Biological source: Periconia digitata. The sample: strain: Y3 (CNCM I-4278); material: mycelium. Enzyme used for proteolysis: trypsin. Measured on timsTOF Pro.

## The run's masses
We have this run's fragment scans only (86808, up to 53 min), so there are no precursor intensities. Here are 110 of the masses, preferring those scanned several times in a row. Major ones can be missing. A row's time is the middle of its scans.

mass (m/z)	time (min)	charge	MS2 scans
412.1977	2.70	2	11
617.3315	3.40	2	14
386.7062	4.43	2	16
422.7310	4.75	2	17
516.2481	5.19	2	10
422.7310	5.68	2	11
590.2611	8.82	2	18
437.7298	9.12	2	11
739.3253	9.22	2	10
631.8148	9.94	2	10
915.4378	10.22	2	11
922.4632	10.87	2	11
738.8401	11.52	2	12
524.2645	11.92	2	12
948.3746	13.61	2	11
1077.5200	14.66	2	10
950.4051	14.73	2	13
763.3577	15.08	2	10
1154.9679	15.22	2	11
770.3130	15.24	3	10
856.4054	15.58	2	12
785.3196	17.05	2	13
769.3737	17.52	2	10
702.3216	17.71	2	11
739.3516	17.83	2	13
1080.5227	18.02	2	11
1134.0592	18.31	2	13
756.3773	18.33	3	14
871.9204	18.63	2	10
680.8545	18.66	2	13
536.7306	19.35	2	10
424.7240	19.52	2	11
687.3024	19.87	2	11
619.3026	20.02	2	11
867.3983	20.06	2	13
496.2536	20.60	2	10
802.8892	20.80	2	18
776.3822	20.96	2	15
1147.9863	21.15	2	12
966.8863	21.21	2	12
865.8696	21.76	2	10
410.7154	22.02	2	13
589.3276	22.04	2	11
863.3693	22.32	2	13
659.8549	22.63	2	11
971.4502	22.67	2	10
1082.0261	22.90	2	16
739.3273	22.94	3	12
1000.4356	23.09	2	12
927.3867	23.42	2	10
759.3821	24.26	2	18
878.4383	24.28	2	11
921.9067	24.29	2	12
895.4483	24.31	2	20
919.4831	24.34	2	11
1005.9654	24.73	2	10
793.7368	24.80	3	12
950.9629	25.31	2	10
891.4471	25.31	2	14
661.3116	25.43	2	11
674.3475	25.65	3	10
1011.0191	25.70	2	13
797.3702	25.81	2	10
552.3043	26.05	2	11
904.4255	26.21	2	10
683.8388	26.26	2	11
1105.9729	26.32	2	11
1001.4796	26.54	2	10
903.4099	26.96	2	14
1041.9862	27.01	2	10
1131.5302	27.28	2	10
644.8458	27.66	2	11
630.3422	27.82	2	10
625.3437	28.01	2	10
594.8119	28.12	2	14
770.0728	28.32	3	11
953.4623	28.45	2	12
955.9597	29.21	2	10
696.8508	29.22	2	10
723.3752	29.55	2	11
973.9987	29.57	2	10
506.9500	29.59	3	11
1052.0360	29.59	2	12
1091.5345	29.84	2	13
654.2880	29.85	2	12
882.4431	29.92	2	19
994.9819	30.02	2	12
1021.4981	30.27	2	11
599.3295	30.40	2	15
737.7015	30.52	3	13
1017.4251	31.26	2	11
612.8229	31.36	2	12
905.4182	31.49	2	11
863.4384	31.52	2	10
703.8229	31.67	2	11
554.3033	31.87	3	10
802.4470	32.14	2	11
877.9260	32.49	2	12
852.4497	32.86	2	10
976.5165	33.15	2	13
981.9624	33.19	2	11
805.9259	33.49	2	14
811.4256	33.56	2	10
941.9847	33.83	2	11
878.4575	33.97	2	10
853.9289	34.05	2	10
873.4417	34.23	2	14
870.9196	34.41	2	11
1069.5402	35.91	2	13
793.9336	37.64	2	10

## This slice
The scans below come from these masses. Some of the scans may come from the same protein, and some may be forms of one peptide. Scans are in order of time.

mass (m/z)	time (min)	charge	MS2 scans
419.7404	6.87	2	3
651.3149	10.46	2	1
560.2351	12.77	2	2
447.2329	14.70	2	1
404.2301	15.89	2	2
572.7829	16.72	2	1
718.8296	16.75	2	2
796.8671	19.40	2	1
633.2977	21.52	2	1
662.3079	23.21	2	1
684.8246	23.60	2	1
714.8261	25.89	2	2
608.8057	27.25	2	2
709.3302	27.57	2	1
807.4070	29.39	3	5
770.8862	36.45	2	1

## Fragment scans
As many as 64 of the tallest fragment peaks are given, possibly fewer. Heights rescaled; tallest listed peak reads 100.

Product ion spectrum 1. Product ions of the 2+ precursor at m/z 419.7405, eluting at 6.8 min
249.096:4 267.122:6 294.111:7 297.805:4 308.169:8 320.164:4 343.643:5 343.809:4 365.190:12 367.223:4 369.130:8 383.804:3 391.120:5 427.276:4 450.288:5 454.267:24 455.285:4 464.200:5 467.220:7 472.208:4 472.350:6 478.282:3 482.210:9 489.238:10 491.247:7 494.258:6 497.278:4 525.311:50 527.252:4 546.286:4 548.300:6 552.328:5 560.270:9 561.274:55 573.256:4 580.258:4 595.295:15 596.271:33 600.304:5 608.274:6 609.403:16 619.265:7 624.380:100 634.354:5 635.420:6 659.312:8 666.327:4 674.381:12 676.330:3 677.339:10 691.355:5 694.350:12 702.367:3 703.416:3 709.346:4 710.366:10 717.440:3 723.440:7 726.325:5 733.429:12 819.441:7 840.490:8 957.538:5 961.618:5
Fragment ions:
  525.311 y5+
  624.380 y6+ +V
  723.440 y7+ +V
  561.274 b6-H2O+
  308.169 internal VAH
  365.190 internal VAHG
Potential peptides:
  DVVAHGIK [0.80]
Protein: Profilin (PDIGIT_LOCUS13655, A0A9W4URF3), if the peptide is right

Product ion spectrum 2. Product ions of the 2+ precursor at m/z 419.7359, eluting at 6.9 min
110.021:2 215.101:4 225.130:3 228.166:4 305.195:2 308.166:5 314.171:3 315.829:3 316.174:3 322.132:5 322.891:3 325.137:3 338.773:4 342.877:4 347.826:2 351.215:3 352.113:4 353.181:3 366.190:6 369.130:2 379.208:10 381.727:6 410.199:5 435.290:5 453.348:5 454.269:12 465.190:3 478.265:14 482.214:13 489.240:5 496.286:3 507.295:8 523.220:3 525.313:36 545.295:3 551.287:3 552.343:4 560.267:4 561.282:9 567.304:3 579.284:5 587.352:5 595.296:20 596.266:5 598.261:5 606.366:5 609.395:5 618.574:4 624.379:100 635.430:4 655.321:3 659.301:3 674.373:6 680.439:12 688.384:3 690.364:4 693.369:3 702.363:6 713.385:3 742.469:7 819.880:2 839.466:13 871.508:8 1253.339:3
Fragment ions:
  454.269 y4+
  525.313 y5+ +A
  624.379 y6+ +V
  215.101 b2+ +DV
  314.171 b3+ +V
  579.284 b6+ +AHG
  561.282 b6-H2O+
  551.287 a6+
  379.208 internal AHGI
Potential peptides:
  DVVAHGIK [0.85]
Protein: Profilin (PDIGIT_LOCUS13655, A0A9W4URF3)

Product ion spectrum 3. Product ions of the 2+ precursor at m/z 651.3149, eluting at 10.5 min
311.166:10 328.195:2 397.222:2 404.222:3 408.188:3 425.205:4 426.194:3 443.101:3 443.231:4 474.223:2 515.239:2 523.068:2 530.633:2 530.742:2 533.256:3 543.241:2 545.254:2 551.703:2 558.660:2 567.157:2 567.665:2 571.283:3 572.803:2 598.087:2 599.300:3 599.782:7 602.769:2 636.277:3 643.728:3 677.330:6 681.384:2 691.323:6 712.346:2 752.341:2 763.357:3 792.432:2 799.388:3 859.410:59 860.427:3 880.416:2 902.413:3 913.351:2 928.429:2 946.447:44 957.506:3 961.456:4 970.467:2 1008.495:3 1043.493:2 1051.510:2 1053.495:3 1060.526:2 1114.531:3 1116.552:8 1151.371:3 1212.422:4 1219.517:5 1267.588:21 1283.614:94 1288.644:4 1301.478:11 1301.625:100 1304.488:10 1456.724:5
Fragment ions:
  404.222 y4+
  533.256 y5+ +E
  691.323 y7+ +GT
  859.410 y9+ +PA
  946.447 y10+ +S
  1116.552 y12+ +GI
  443.231 b5+
  515.239 y5-H2O+
  928.429 y10-H2O+
  426.194 b5-NH3+
  880.416 b10-H2O+
  1301.625 p+
Potential peptides:
  QGGISPAGTEAGKE [0.90]
Protein: Protein kinase domain-containing protein (PDIGIT_LOCUS15029, A0A9W4UU09)

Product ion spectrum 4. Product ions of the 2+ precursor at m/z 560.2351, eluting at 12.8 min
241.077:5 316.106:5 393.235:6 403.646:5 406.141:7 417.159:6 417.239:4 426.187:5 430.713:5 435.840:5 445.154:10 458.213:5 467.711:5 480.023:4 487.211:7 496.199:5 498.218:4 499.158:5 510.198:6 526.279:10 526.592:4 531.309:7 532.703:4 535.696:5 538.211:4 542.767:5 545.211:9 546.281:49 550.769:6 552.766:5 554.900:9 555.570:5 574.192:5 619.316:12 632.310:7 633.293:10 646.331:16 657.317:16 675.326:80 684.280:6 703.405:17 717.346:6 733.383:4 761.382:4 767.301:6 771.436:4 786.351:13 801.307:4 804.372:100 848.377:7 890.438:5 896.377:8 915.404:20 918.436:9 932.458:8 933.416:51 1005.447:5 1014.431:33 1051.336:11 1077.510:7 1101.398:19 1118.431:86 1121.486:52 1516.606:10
Fragment ions:
  417.239 y3+ +LER
  546.281 y4+ +E
  675.326 y5+ +E
  804.372 y6+ +E
  933.416 y7+ +E
  316.106 b3+ +DAE
  445.154 b4+ +E
  574.192 b5+ +E
  657.317 y5-H2O+
  786.351 y6-H2O+
  915.404 y7-H2O+
  458.213 y7-H2O++
  417.159 a4+
Potential peptides:
  DAEEEELER [0.90]
Protein: WD40 repeat-like protein (PDIGIT_LOCUS8596, A0A9W4UFJ5)

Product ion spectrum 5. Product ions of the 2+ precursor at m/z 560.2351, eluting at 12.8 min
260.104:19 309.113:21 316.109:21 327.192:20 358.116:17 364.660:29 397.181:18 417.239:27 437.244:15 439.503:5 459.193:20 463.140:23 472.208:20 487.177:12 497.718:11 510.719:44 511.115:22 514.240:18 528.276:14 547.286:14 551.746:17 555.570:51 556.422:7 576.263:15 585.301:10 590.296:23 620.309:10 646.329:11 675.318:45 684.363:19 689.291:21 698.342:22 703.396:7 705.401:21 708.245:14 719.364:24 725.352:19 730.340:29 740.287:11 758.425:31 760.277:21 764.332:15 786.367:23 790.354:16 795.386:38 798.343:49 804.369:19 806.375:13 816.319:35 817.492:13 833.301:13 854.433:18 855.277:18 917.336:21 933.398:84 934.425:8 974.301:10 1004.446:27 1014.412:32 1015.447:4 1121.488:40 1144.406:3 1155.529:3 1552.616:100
Same precursor as scan 4 and at about the same time. Shared peaks include that scan's b3+, y3+, y5+, y6+ and y7+.
Fragment ions:
  417.239 y3+ +LER
  675.318 y5+ +EE
  804.369 y6+ +E
  933.398 y7+ +E
  1004.446 y8+ +A
  316.109 b3+ +DAE
  816.319 b7+
  528.276 y4-H2O+
  786.367 y6-H2O+
Potential peptides:
  DAEEEELER [0.85]
Protein: WD40 repeat-like protein (PDIGIT_LOCUS8596, A0A9W4UFJ5)

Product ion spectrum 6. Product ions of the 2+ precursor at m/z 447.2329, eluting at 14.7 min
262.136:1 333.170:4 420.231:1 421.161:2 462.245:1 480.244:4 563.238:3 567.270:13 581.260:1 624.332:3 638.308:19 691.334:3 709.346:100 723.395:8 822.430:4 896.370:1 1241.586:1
Fragment ions:
  262.136 y2+ +DK
  333.170 y3+ +A
  480.244 y4+ +F
  567.270 y5+ +S
  638.308 y6+ +A
  709.346 y7+ +A
  822.430 y8+ +I
  691.334 y7-H2O+
Potential peptides:
  AIAASFADK [0.99]
Protein: Profilin (PDIGIT_LOCUS13655, A0A9W4URF3)

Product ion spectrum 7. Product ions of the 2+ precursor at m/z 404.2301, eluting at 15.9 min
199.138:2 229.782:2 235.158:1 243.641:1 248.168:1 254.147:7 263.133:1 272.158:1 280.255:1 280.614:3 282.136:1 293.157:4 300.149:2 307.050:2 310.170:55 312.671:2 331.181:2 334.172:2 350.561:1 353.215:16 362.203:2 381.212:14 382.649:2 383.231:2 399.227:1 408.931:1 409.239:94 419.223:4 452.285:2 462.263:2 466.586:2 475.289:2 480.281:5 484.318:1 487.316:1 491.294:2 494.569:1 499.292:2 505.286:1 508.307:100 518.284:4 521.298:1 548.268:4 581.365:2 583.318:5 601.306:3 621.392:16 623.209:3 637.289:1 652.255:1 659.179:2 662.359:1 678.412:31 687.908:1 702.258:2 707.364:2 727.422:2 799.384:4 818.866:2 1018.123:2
Fragment ions:
  310.170 y2+ +YK
  409.239 y3+ +V
  508.307 y4+ +V
  621.392 y5+ +I
  678.412 y6+ +G
  300.149 b3+ +EGI
  399.227 b4+ +V
  381.212 b4-H2O+
  480.281 b5-H2O+
  272.158 a3+
  362.203 internal VVY
  475.289 internal IVVY
Potential peptides:
  EGIVVYK [0.99]
Protein: Profilin (PDIGIT_LOCUS13655, A0A9W4URF3)

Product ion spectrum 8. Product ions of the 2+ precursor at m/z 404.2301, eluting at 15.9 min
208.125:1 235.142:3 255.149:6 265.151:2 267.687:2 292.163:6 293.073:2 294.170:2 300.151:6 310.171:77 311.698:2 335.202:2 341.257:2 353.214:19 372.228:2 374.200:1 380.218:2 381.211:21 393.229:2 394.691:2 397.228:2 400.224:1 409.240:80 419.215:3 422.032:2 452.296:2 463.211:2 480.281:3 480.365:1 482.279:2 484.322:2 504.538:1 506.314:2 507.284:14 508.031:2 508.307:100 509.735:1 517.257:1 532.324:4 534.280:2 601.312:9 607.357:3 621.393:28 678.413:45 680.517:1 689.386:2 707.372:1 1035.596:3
Same precursor as scan 7 and at about the same time. Shared peaks include that scan's b3+, y2+, y3+, y4+, y5+ and y6+.
Fragment ions:
  310.171 y2+ +YK
  409.240 y3+ +V
  508.307 y4+ +V
  621.393 y5+ +I
  678.413 y6+ +G
  300.151 b3+ +EGI
  292.163 y2-H2O+
  381.211 b4-H2O+
  480.281 b5-H2O+
Potential peptides:
  EGIVVYK [0.99]
Protein: Profilin (PDIGIT_LOCUS13655, A0A9W4URF3)

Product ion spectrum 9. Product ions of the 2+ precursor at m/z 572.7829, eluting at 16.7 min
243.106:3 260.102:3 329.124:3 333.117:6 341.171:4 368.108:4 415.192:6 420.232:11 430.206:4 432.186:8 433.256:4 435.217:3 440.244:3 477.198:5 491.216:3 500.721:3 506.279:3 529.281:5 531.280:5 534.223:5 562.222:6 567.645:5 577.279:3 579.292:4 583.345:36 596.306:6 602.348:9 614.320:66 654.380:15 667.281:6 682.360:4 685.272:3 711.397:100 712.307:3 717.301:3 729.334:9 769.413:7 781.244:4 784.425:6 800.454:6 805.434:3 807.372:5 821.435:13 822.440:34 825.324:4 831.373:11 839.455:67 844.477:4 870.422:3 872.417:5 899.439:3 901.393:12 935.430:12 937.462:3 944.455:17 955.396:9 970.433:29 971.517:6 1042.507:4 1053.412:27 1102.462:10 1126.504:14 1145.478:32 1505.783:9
Fragment ions:
  583.345 y5+
  654.380 y6+ +A
  711.397 y7+ +G
  839.455 y8+ +Q
  420.232 y8++
  529.281 y10++ +SM
  562.222 b6+
  901.393 b9+ +PEL
  821.435 y8-H2O+
  822.440 y8-NH3+
Potential peptides:
  SSMQGAPELPK [0.99]
Protein: Protein kinase domain-containing protein (PDIGIT_LOCUS15029, A0A9W4UU09)

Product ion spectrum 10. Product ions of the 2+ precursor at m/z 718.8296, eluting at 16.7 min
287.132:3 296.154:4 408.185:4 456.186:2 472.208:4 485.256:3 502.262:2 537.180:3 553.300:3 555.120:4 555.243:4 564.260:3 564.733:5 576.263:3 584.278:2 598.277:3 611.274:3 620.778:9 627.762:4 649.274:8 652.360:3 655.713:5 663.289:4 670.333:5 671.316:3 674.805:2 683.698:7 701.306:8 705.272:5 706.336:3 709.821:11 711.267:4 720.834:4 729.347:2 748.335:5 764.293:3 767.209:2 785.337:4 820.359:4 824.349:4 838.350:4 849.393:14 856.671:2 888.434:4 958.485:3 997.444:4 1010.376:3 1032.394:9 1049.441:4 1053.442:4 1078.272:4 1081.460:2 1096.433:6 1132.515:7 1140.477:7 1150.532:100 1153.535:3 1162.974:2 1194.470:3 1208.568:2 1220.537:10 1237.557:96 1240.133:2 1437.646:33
Fragment ions:
  649.274 y5+
  748.335 y6+ +V
  849.393 y7+ +T
  1150.532 y10+ +PGF
  1237.557 y11+ +S
  287.132 b3+ +AQS
  1132.515 y10-H2O+
  1220.537 y11-NH3+
  674.805 y12-NH3++
  671.316 b7-H2O+
  709.821 p-H2O++
  502.262 internal PGFTV
Potential peptides:
  AQSPGFTVSEEER [0.80]
Protein: Profilin (PDIGIT_LOCUS13655, A0A9W4URF3), if the peptide is right

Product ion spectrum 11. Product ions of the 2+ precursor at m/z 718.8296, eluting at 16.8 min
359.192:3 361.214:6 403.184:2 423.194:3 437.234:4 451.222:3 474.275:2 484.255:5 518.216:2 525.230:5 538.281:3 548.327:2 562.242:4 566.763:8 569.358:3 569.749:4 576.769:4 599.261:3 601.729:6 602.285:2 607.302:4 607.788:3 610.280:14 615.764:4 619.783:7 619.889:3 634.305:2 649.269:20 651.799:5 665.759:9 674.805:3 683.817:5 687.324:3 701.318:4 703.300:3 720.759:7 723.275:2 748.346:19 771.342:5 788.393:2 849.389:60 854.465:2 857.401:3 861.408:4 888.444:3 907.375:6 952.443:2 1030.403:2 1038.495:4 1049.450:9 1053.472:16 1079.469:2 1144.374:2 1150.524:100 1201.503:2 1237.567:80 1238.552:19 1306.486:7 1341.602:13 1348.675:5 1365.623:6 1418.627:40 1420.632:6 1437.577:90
Fragment ions:
  562.242 y4+
  649.269 y5+ +S
  748.346 y6+ +V
  849.389 y7+ +T
  1053.472 y9+ +GF
  1150.524 y10+ +P
  1237.567 y11+ +S
  1365.623 y12+ +Q
  788.393 b8+
  566.763 y10-H2O++
  610.280 y11-H2O++
  674.805 y12-NH3++
  423.194 b5-H2O+
  857.401 b9-H2O+
Potential peptides:
  AQSPGFTVSEEER [0.99]
Protein: Profilin (PDIGIT_LOCUS13655, A0A9W4URF3)

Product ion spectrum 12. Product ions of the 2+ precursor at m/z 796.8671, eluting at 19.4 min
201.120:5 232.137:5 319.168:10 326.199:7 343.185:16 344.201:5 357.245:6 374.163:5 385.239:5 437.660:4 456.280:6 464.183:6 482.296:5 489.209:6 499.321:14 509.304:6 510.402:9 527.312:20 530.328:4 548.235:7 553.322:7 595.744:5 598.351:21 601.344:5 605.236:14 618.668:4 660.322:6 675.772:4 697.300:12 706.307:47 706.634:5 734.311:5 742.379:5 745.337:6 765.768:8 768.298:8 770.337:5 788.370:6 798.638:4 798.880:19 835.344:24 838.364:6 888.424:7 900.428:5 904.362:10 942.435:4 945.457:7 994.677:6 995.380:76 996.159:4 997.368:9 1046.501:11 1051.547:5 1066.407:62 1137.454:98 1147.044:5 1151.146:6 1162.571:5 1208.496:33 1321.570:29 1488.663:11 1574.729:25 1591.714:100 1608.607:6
Fragment ions:
  232.137 y2+ +GR
  319.168 y3+ +S
  548.235 y6+ +GDG
  706.307 y8+ +GT
  835.344 y9+ +E
  995.380 y10+ +C[+57.0215]
  1066.407 y11+ +A
  1137.454 y12+ +A
  1208.496 y13+ +A
  1321.570 y14+ +L
  201.120 b2+ +SL
  385.239 b4+ +AL
  456.280 b5+ +A
  527.312 b6+ +A
  598.351 b7+ +A
  595.744 y13-H2O++
  1488.663 y16-NH3+
  509.304 b6-H2O+
  357.245 a4+
  499.321 a6+
Potential peptides:
  SLALAAAC[+57.0215]EGTGDGSGR [0.99]
Protein: Serine hydrolase domain-containing protein (PDIGIT_LOCUS8732, A0A9W4XW97)

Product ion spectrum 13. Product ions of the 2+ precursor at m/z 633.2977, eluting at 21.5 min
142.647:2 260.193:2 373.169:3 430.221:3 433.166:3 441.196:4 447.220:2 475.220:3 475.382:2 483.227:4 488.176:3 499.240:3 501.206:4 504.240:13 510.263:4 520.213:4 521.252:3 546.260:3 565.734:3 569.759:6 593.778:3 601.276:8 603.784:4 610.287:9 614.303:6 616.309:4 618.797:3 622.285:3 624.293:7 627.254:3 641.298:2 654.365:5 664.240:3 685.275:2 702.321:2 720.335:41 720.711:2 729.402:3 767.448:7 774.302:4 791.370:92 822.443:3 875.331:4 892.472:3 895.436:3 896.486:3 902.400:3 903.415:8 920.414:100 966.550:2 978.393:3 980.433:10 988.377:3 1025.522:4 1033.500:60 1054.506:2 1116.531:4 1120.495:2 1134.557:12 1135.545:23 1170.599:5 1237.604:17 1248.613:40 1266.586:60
Fragment ions:
  260.193 y2+ +LK
  720.335 y6+
  791.370 y7+ +A
  920.414 y8+ +E
  1033.500 y9+ +I
  1134.557 y10+ +T
  475.220 b4+
  546.260 b5+ +A
  702.321 y6-H2O+
  902.400 y8-H2O+
  1116.531 y10-H2O+
  988.377 b9-H2O+
  624.293 p-H2O++
Potential peptides:
  MTIEASEDELK [0.99]
Protein: Profilin (PDIGIT_LOCUS13655, A0A9W4URF3)

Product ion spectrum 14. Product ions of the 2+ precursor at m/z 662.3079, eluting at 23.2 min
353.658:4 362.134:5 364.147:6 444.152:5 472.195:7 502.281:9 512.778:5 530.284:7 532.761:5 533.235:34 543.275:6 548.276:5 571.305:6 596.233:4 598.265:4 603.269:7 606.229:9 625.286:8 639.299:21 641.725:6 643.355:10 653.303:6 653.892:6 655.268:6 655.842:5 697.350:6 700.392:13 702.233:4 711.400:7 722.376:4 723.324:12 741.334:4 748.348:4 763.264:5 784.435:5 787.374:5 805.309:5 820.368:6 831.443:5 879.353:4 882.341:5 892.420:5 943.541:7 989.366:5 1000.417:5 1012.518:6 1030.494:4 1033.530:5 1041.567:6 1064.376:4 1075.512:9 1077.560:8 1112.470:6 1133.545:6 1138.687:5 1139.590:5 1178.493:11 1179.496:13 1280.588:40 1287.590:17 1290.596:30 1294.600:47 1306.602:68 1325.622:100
Fragment ions:
  530.284 y5+
  700.392 y7+ +GI
  831.443 y8+ +M
  1075.512 y10+ +DE
  364.147 b3+ +TFD
  603.269 y11-NH3++
  606.229 b5-H2O+
  653.303 p-H2O++
Potential peptides:
  TFDEMGISQAPK [0.70]
Protein: HCP-like protein (PDIGIT_LOCUS11975, A0A9W4XNV8), if the peptide is right

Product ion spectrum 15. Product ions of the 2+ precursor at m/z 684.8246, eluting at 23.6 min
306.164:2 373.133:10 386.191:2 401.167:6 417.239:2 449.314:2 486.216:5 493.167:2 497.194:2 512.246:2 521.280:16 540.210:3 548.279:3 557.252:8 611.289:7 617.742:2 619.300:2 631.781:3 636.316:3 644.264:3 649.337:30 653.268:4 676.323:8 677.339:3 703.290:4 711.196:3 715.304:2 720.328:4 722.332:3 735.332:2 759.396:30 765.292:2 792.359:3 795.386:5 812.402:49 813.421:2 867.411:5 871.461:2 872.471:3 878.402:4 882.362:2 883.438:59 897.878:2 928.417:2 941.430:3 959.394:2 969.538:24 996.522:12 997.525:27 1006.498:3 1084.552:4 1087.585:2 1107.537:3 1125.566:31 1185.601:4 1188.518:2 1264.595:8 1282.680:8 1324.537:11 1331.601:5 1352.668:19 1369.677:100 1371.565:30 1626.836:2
Fragment ions:
  521.280 y4+
  649.337 y5+ +Q
  812.402 y6+ +Y
  883.438 y7+ +A
  996.522 y8+ +L
  1125.566 y9+ +E
  373.133 b3+ +NEE
  486.216 b4+ +L
  557.252 b5+ +A
  619.300 y10-NH3++
  703.290 b6-NH3+
Potential peptides:
  NEELAYQFAQR [0.99]
Protein: HCP-like protein (PDIGIT_LOCUS11975, A0A9W4XNV8)

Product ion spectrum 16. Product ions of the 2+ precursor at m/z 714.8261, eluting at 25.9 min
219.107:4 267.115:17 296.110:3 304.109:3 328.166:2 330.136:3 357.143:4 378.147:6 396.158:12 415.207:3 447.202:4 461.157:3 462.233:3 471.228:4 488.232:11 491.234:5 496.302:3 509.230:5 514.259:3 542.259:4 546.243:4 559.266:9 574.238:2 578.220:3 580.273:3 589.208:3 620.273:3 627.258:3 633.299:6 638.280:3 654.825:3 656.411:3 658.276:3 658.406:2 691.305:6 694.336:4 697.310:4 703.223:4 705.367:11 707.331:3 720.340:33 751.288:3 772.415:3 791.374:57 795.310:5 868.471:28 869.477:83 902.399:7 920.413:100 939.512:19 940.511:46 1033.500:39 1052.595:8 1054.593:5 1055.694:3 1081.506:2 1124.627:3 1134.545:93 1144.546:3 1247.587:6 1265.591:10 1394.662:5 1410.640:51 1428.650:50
Against scan 13, this peptide measures about 163.06 Da heavier. Shared peaks include scan 13's y6+, y7+, y8+, y9+ and y10+. Shifted by that mass: scan 13's b4+ to 638.280 (b5+ here).
Fragment ions:
  633.299 y5+
  720.340 y6+ +S
  791.374 y7+ +A
  920.413 y8+ +E
  1033.500 y9+ +I
  1134.545 y10+ +T
  1265.591 y11+ +M
  396.158 b3+ +YMT
  509.230 b4+ +I
  638.280 b5+ +E
  902.399 y8-H2O+
  559.266 y10-NH3++
  1247.587 y11-H2O+
  378.147 b3-H2O+
  491.234 b4-H2O+
  620.273 b5-H2O+
  691.305 b6-H2O+
  267.115 a2+
  1428.650 p+
Potential peptides:
  YMTIEASEDELK [0.99]
Protein: Profilin (PDIGIT_LOCUS13655, A0A9W4URF3)

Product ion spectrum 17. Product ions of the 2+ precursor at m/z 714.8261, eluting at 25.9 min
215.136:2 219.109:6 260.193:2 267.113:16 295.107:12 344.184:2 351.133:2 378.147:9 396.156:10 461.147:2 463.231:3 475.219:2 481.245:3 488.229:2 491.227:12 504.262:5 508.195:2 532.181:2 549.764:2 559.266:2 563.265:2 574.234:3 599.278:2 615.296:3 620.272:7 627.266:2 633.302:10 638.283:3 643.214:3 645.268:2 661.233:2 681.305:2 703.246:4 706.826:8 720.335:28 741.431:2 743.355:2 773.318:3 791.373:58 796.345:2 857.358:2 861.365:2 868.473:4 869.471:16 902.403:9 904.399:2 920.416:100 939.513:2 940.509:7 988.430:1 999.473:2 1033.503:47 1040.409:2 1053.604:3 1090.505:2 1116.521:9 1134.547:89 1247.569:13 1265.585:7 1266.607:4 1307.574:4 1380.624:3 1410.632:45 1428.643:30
Same precursor as scan 16 and at about the same time. The peaks in common include scan 16's b5+, y5+, y6+, y7+, y8+, y9+, y10+ and y11+.
Fragment ions:
  260.193 y2+ +LK
  504.262 y4+ +DE
  633.302 y5+ +E
  720.335 y6+ +S
  791.373 y7+ +A
  920.416 y8+ +E
  1033.503 y9+ +I
  1134.547 y10+ +T
  1265.585 y11+ +M
  295.107 b2+ +YM
  396.156 b3+ +T
  638.283 b5+ +IE
  796.345 b7+ +AS
  1040.409 b9+ +ED
  615.296 y5-H2O+
  902.403 y8-H2O+
  1116.521 y10-H2O+
  559.266 y10-NH3++
  1247.569 y11-H2O+
  378.147 b3-H2O+
  491.227 b4-H2O+
  620.272 b5-H2O+
  267.113 a2+
  1428.643 p+
  215.136 internal TI
  461.147 internal SEDE
  475.219 internal MTIE
Potential peptides:
  YMTIEASEDELK [0.99]
Protein: Profilin (PDIGIT_LOCUS13655, A0A9W4URF3)

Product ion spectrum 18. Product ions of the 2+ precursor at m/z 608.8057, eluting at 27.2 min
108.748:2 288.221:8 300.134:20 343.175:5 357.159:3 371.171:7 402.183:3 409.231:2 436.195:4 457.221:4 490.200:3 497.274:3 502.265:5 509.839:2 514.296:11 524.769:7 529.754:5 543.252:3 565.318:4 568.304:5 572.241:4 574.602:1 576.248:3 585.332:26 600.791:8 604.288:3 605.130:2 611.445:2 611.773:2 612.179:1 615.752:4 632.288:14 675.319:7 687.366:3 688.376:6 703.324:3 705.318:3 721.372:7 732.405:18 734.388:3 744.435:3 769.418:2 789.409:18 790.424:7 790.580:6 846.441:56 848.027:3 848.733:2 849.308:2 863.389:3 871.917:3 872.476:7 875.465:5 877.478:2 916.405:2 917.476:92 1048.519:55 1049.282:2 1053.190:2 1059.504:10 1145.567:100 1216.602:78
Fragment ions:
  514.296 y4+
  585.332 y5+ +A
  732.405 y6+ +F
  789.409 y7+ +G
  846.441 y8+ +G
  917.476 y9+ +A
  1048.519 y10+ +M
  524.769 y10++
  1145.567 y11+ +P
  300.134 b3+ +APM
  371.171 b4+ +A
  632.288 b7+ +GGF
  703.324 b8+ +A
  497.274 y4-NH3+
  568.304 y5-NH3+
  343.175 a4+
  604.288 a7+
  1216.602 p+
  357.159 internal PMAG
Potential peptides:
  APMAGGFAPELR [0.99]
Protein: HCP-like protein (PDIGIT_LOCUS11975, A0A9W4XNV8)

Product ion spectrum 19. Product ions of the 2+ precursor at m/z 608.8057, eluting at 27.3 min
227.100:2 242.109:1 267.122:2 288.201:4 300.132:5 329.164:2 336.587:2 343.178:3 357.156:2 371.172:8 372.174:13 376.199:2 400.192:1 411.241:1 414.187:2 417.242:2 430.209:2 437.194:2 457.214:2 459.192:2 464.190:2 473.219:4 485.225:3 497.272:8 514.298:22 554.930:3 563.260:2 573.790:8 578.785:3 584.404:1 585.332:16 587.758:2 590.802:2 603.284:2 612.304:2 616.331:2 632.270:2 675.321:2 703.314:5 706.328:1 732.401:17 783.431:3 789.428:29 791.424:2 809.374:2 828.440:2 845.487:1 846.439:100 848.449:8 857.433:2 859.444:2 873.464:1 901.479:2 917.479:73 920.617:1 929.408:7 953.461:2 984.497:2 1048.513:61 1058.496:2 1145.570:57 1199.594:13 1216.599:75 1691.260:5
The same precursor as scan 18 and at about the same time. Shared peaks include that scan's b8+, y4+, y5+, y6+, y8+, y9+, y10+ and y11+.
Fragment ions:
  288.201 y2+ +LR
  417.242 y3+ +E
  514.298 y4+ +P
  585.332 y5+ +A
  732.401 y6+ +F
  789.428 y7+ +G
  846.439 y8+ +G
  917.479 y9+ +A
  1048.513 y10+ +M
  1145.570 y11+ +P
  300.132 b3+ +APM
  371.172 b4+ +A
  632.270 b7+ +GGF
  703.314 b8+ +A
  929.408 b10+ +PE
  497.272 y4-NH3+
  828.440 y8-H2O+
  343.178 a4+
  675.321 a8+
  1216.599 p+
  227.100 internal PE
  357.156 internal PMAG
Potential peptides:
  APMAGGFAPELR [0.99]
Protein: HCP-like protein (PDIGIT_LOCUS11975, A0A9W4XNV8)

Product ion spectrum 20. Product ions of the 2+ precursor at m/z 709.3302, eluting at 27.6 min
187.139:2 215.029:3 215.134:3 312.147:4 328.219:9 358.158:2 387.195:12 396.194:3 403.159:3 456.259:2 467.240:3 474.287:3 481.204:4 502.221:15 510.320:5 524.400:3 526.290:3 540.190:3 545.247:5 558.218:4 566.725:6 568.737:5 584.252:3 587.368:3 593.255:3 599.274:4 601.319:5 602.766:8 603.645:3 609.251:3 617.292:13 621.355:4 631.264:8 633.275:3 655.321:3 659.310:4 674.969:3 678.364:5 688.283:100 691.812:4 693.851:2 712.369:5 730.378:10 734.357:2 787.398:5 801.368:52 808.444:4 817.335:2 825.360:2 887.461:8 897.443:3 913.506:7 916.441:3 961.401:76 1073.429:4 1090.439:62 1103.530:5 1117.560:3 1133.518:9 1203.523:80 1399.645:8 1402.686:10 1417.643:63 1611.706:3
Fragment ions:
  387.195 y3+ +PDR
  502.221 y4+ +D
  631.264 y5+ +E
  688.283 y6+ +G
  801.368 y7+ +I
  961.401 y8+ +C[+57.0215]
  481.204 y8++
  1090.439 y9+ +E
  1203.523 y10+ +L
  215.134 b2+ +TI
  328.219 b3+ +L
  617.292 b5+ +EC[+57.0215]
  730.378 b6+ +I
  787.398 b7+ +G
  916.441 b8+ +E
  1073.429 y9-NH3+
  593.255 y10-H2O++
  599.274 b5-H2O+
  712.369 b6-H2O+
  403.159 internal LEC[+57.0215]
Potential peptides:
  TILEC[+57.0215]IGEDPDR [0.99]
Protein: GTP cyclohydrolase 1 (PDIGIT_LOCUS2660, A0A9W4U5Z0)

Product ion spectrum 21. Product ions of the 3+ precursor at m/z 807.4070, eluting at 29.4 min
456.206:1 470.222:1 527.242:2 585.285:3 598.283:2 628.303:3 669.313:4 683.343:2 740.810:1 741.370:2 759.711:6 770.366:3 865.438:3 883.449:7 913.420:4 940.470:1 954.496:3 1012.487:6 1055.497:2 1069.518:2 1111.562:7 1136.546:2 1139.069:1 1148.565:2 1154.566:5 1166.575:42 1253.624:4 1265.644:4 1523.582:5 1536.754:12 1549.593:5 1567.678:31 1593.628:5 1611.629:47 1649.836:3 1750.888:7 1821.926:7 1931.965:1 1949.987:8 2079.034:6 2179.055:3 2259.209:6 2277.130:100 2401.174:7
Fragment ions: no assignments
Potential peptides: no peptide assigned

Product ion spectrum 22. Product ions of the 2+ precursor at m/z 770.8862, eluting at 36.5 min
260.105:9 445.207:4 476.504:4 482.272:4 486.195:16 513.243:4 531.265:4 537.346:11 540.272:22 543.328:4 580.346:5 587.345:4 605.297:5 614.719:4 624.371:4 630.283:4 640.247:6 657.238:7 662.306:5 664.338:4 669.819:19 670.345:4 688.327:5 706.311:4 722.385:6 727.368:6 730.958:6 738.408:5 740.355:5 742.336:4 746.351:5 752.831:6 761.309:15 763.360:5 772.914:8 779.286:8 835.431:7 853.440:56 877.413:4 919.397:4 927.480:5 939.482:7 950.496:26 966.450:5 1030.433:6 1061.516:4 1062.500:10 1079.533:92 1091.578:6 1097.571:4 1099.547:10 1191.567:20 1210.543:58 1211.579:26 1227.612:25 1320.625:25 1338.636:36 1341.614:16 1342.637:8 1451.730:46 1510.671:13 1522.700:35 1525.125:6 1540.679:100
Fragment ions:
  688.327 y6+
  537.346 b5+
  624.371 b6+ +S
  738.408 b7+ +N
  853.440 b8+ +D
  950.496 b9+ +P
  1079.533 b10+ +E
  1338.636 b12+ +MQ
  1451.730 b13+ +L
  445.207 y4-NH3+
  835.431 b8-H2O+
  1061.516 b10-H2O+
  1062.500 b10-NH3+
  1320.625 b12-H2O+
Potential peptides:
  LPVLNSNDPEMQLA [0.98]
Protein: HCP-like protein (PDIGIT_LOCUS11975, A0A9W4XNV8)

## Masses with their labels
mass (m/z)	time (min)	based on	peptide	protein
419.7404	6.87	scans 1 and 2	DVVAHGIK	Profilin (A0A9W4URF3)
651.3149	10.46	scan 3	QGGISPAGTEAGKE	Protein kinase domain-containing protein (A0A9W4UU09)
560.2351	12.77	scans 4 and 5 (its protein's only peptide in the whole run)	DAEEEELER	WD40 repeat-like protein (A0A9W4UFJ5) (rests on one peptide)
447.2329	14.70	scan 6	AIAASFADK	Profilin (A0A9W4URF3)
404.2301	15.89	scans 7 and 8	EGIVVYK	Profilin (A0A9W4URF3)
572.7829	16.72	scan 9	SSMQGAPELPK	Protein kinase domain-containing protein (A0A9W4UU09)
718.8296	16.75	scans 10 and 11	AQSPGFTVSEEER	Profilin (A0A9W4URF3)
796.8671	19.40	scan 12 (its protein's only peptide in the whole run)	SLALAAAC[+57.0215]EGTGDGSGR	Serine hydrolase domain-containing protein (A0A9W4XW97) (rests on one peptide)
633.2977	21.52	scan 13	MTIEASEDELK	Profilin (A0A9W4URF3)
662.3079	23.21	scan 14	TFDEMGISQAPK (uncertain)	HCP-like protein (A0A9W4XNV8), if the peptide is right
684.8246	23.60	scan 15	NEELAYQFAQR	HCP-like protein (A0A9W4XNV8)
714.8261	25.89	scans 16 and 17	YMTIEASEDELK	Profilin (A0A9W4URF3)
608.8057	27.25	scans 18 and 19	APMAGGFAPELR	HCP-like protein (A0A9W4XNV8)
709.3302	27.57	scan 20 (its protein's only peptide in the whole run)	TILEC[+57.0215]IGEDPDR	GTP cyclohydrolase 1 (A0A9W4U5Z0) (rests on one peptide)
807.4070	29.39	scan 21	not assigned	-
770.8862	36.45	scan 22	LPVLNSNDPEMQLA	HCP-like protein (A0A9W4XNV8)

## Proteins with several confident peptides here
- Scans 2, 6, 7, 8, 11, 13, 16 and 17: 6 peptides of Profilin (PDIGIT_LOCUS13655, A0A9W4URF3). These scans cover residues 130-142, 144-152, 157-164, 170-181 and 187-193 of its 228 residues. Scans 1 and 10 may belong here too.
- Scans 3 and 9: 2 peptides of Protein kinase domain-containing protein (PDIGIT_LOCUS15029, A0A9W4UU09). These scans cover residues 416-426 and 871-884 of its 884 residues.
- Scans 15, 18, 19 and 22: 3 peptides of HCP-like protein (PDIGIT_LOCUS11975, A0A9W4XNV8). These scans cover residues 177-190, 454-464 and 616-627 of its 856 residues. Scan 14 may belong here too.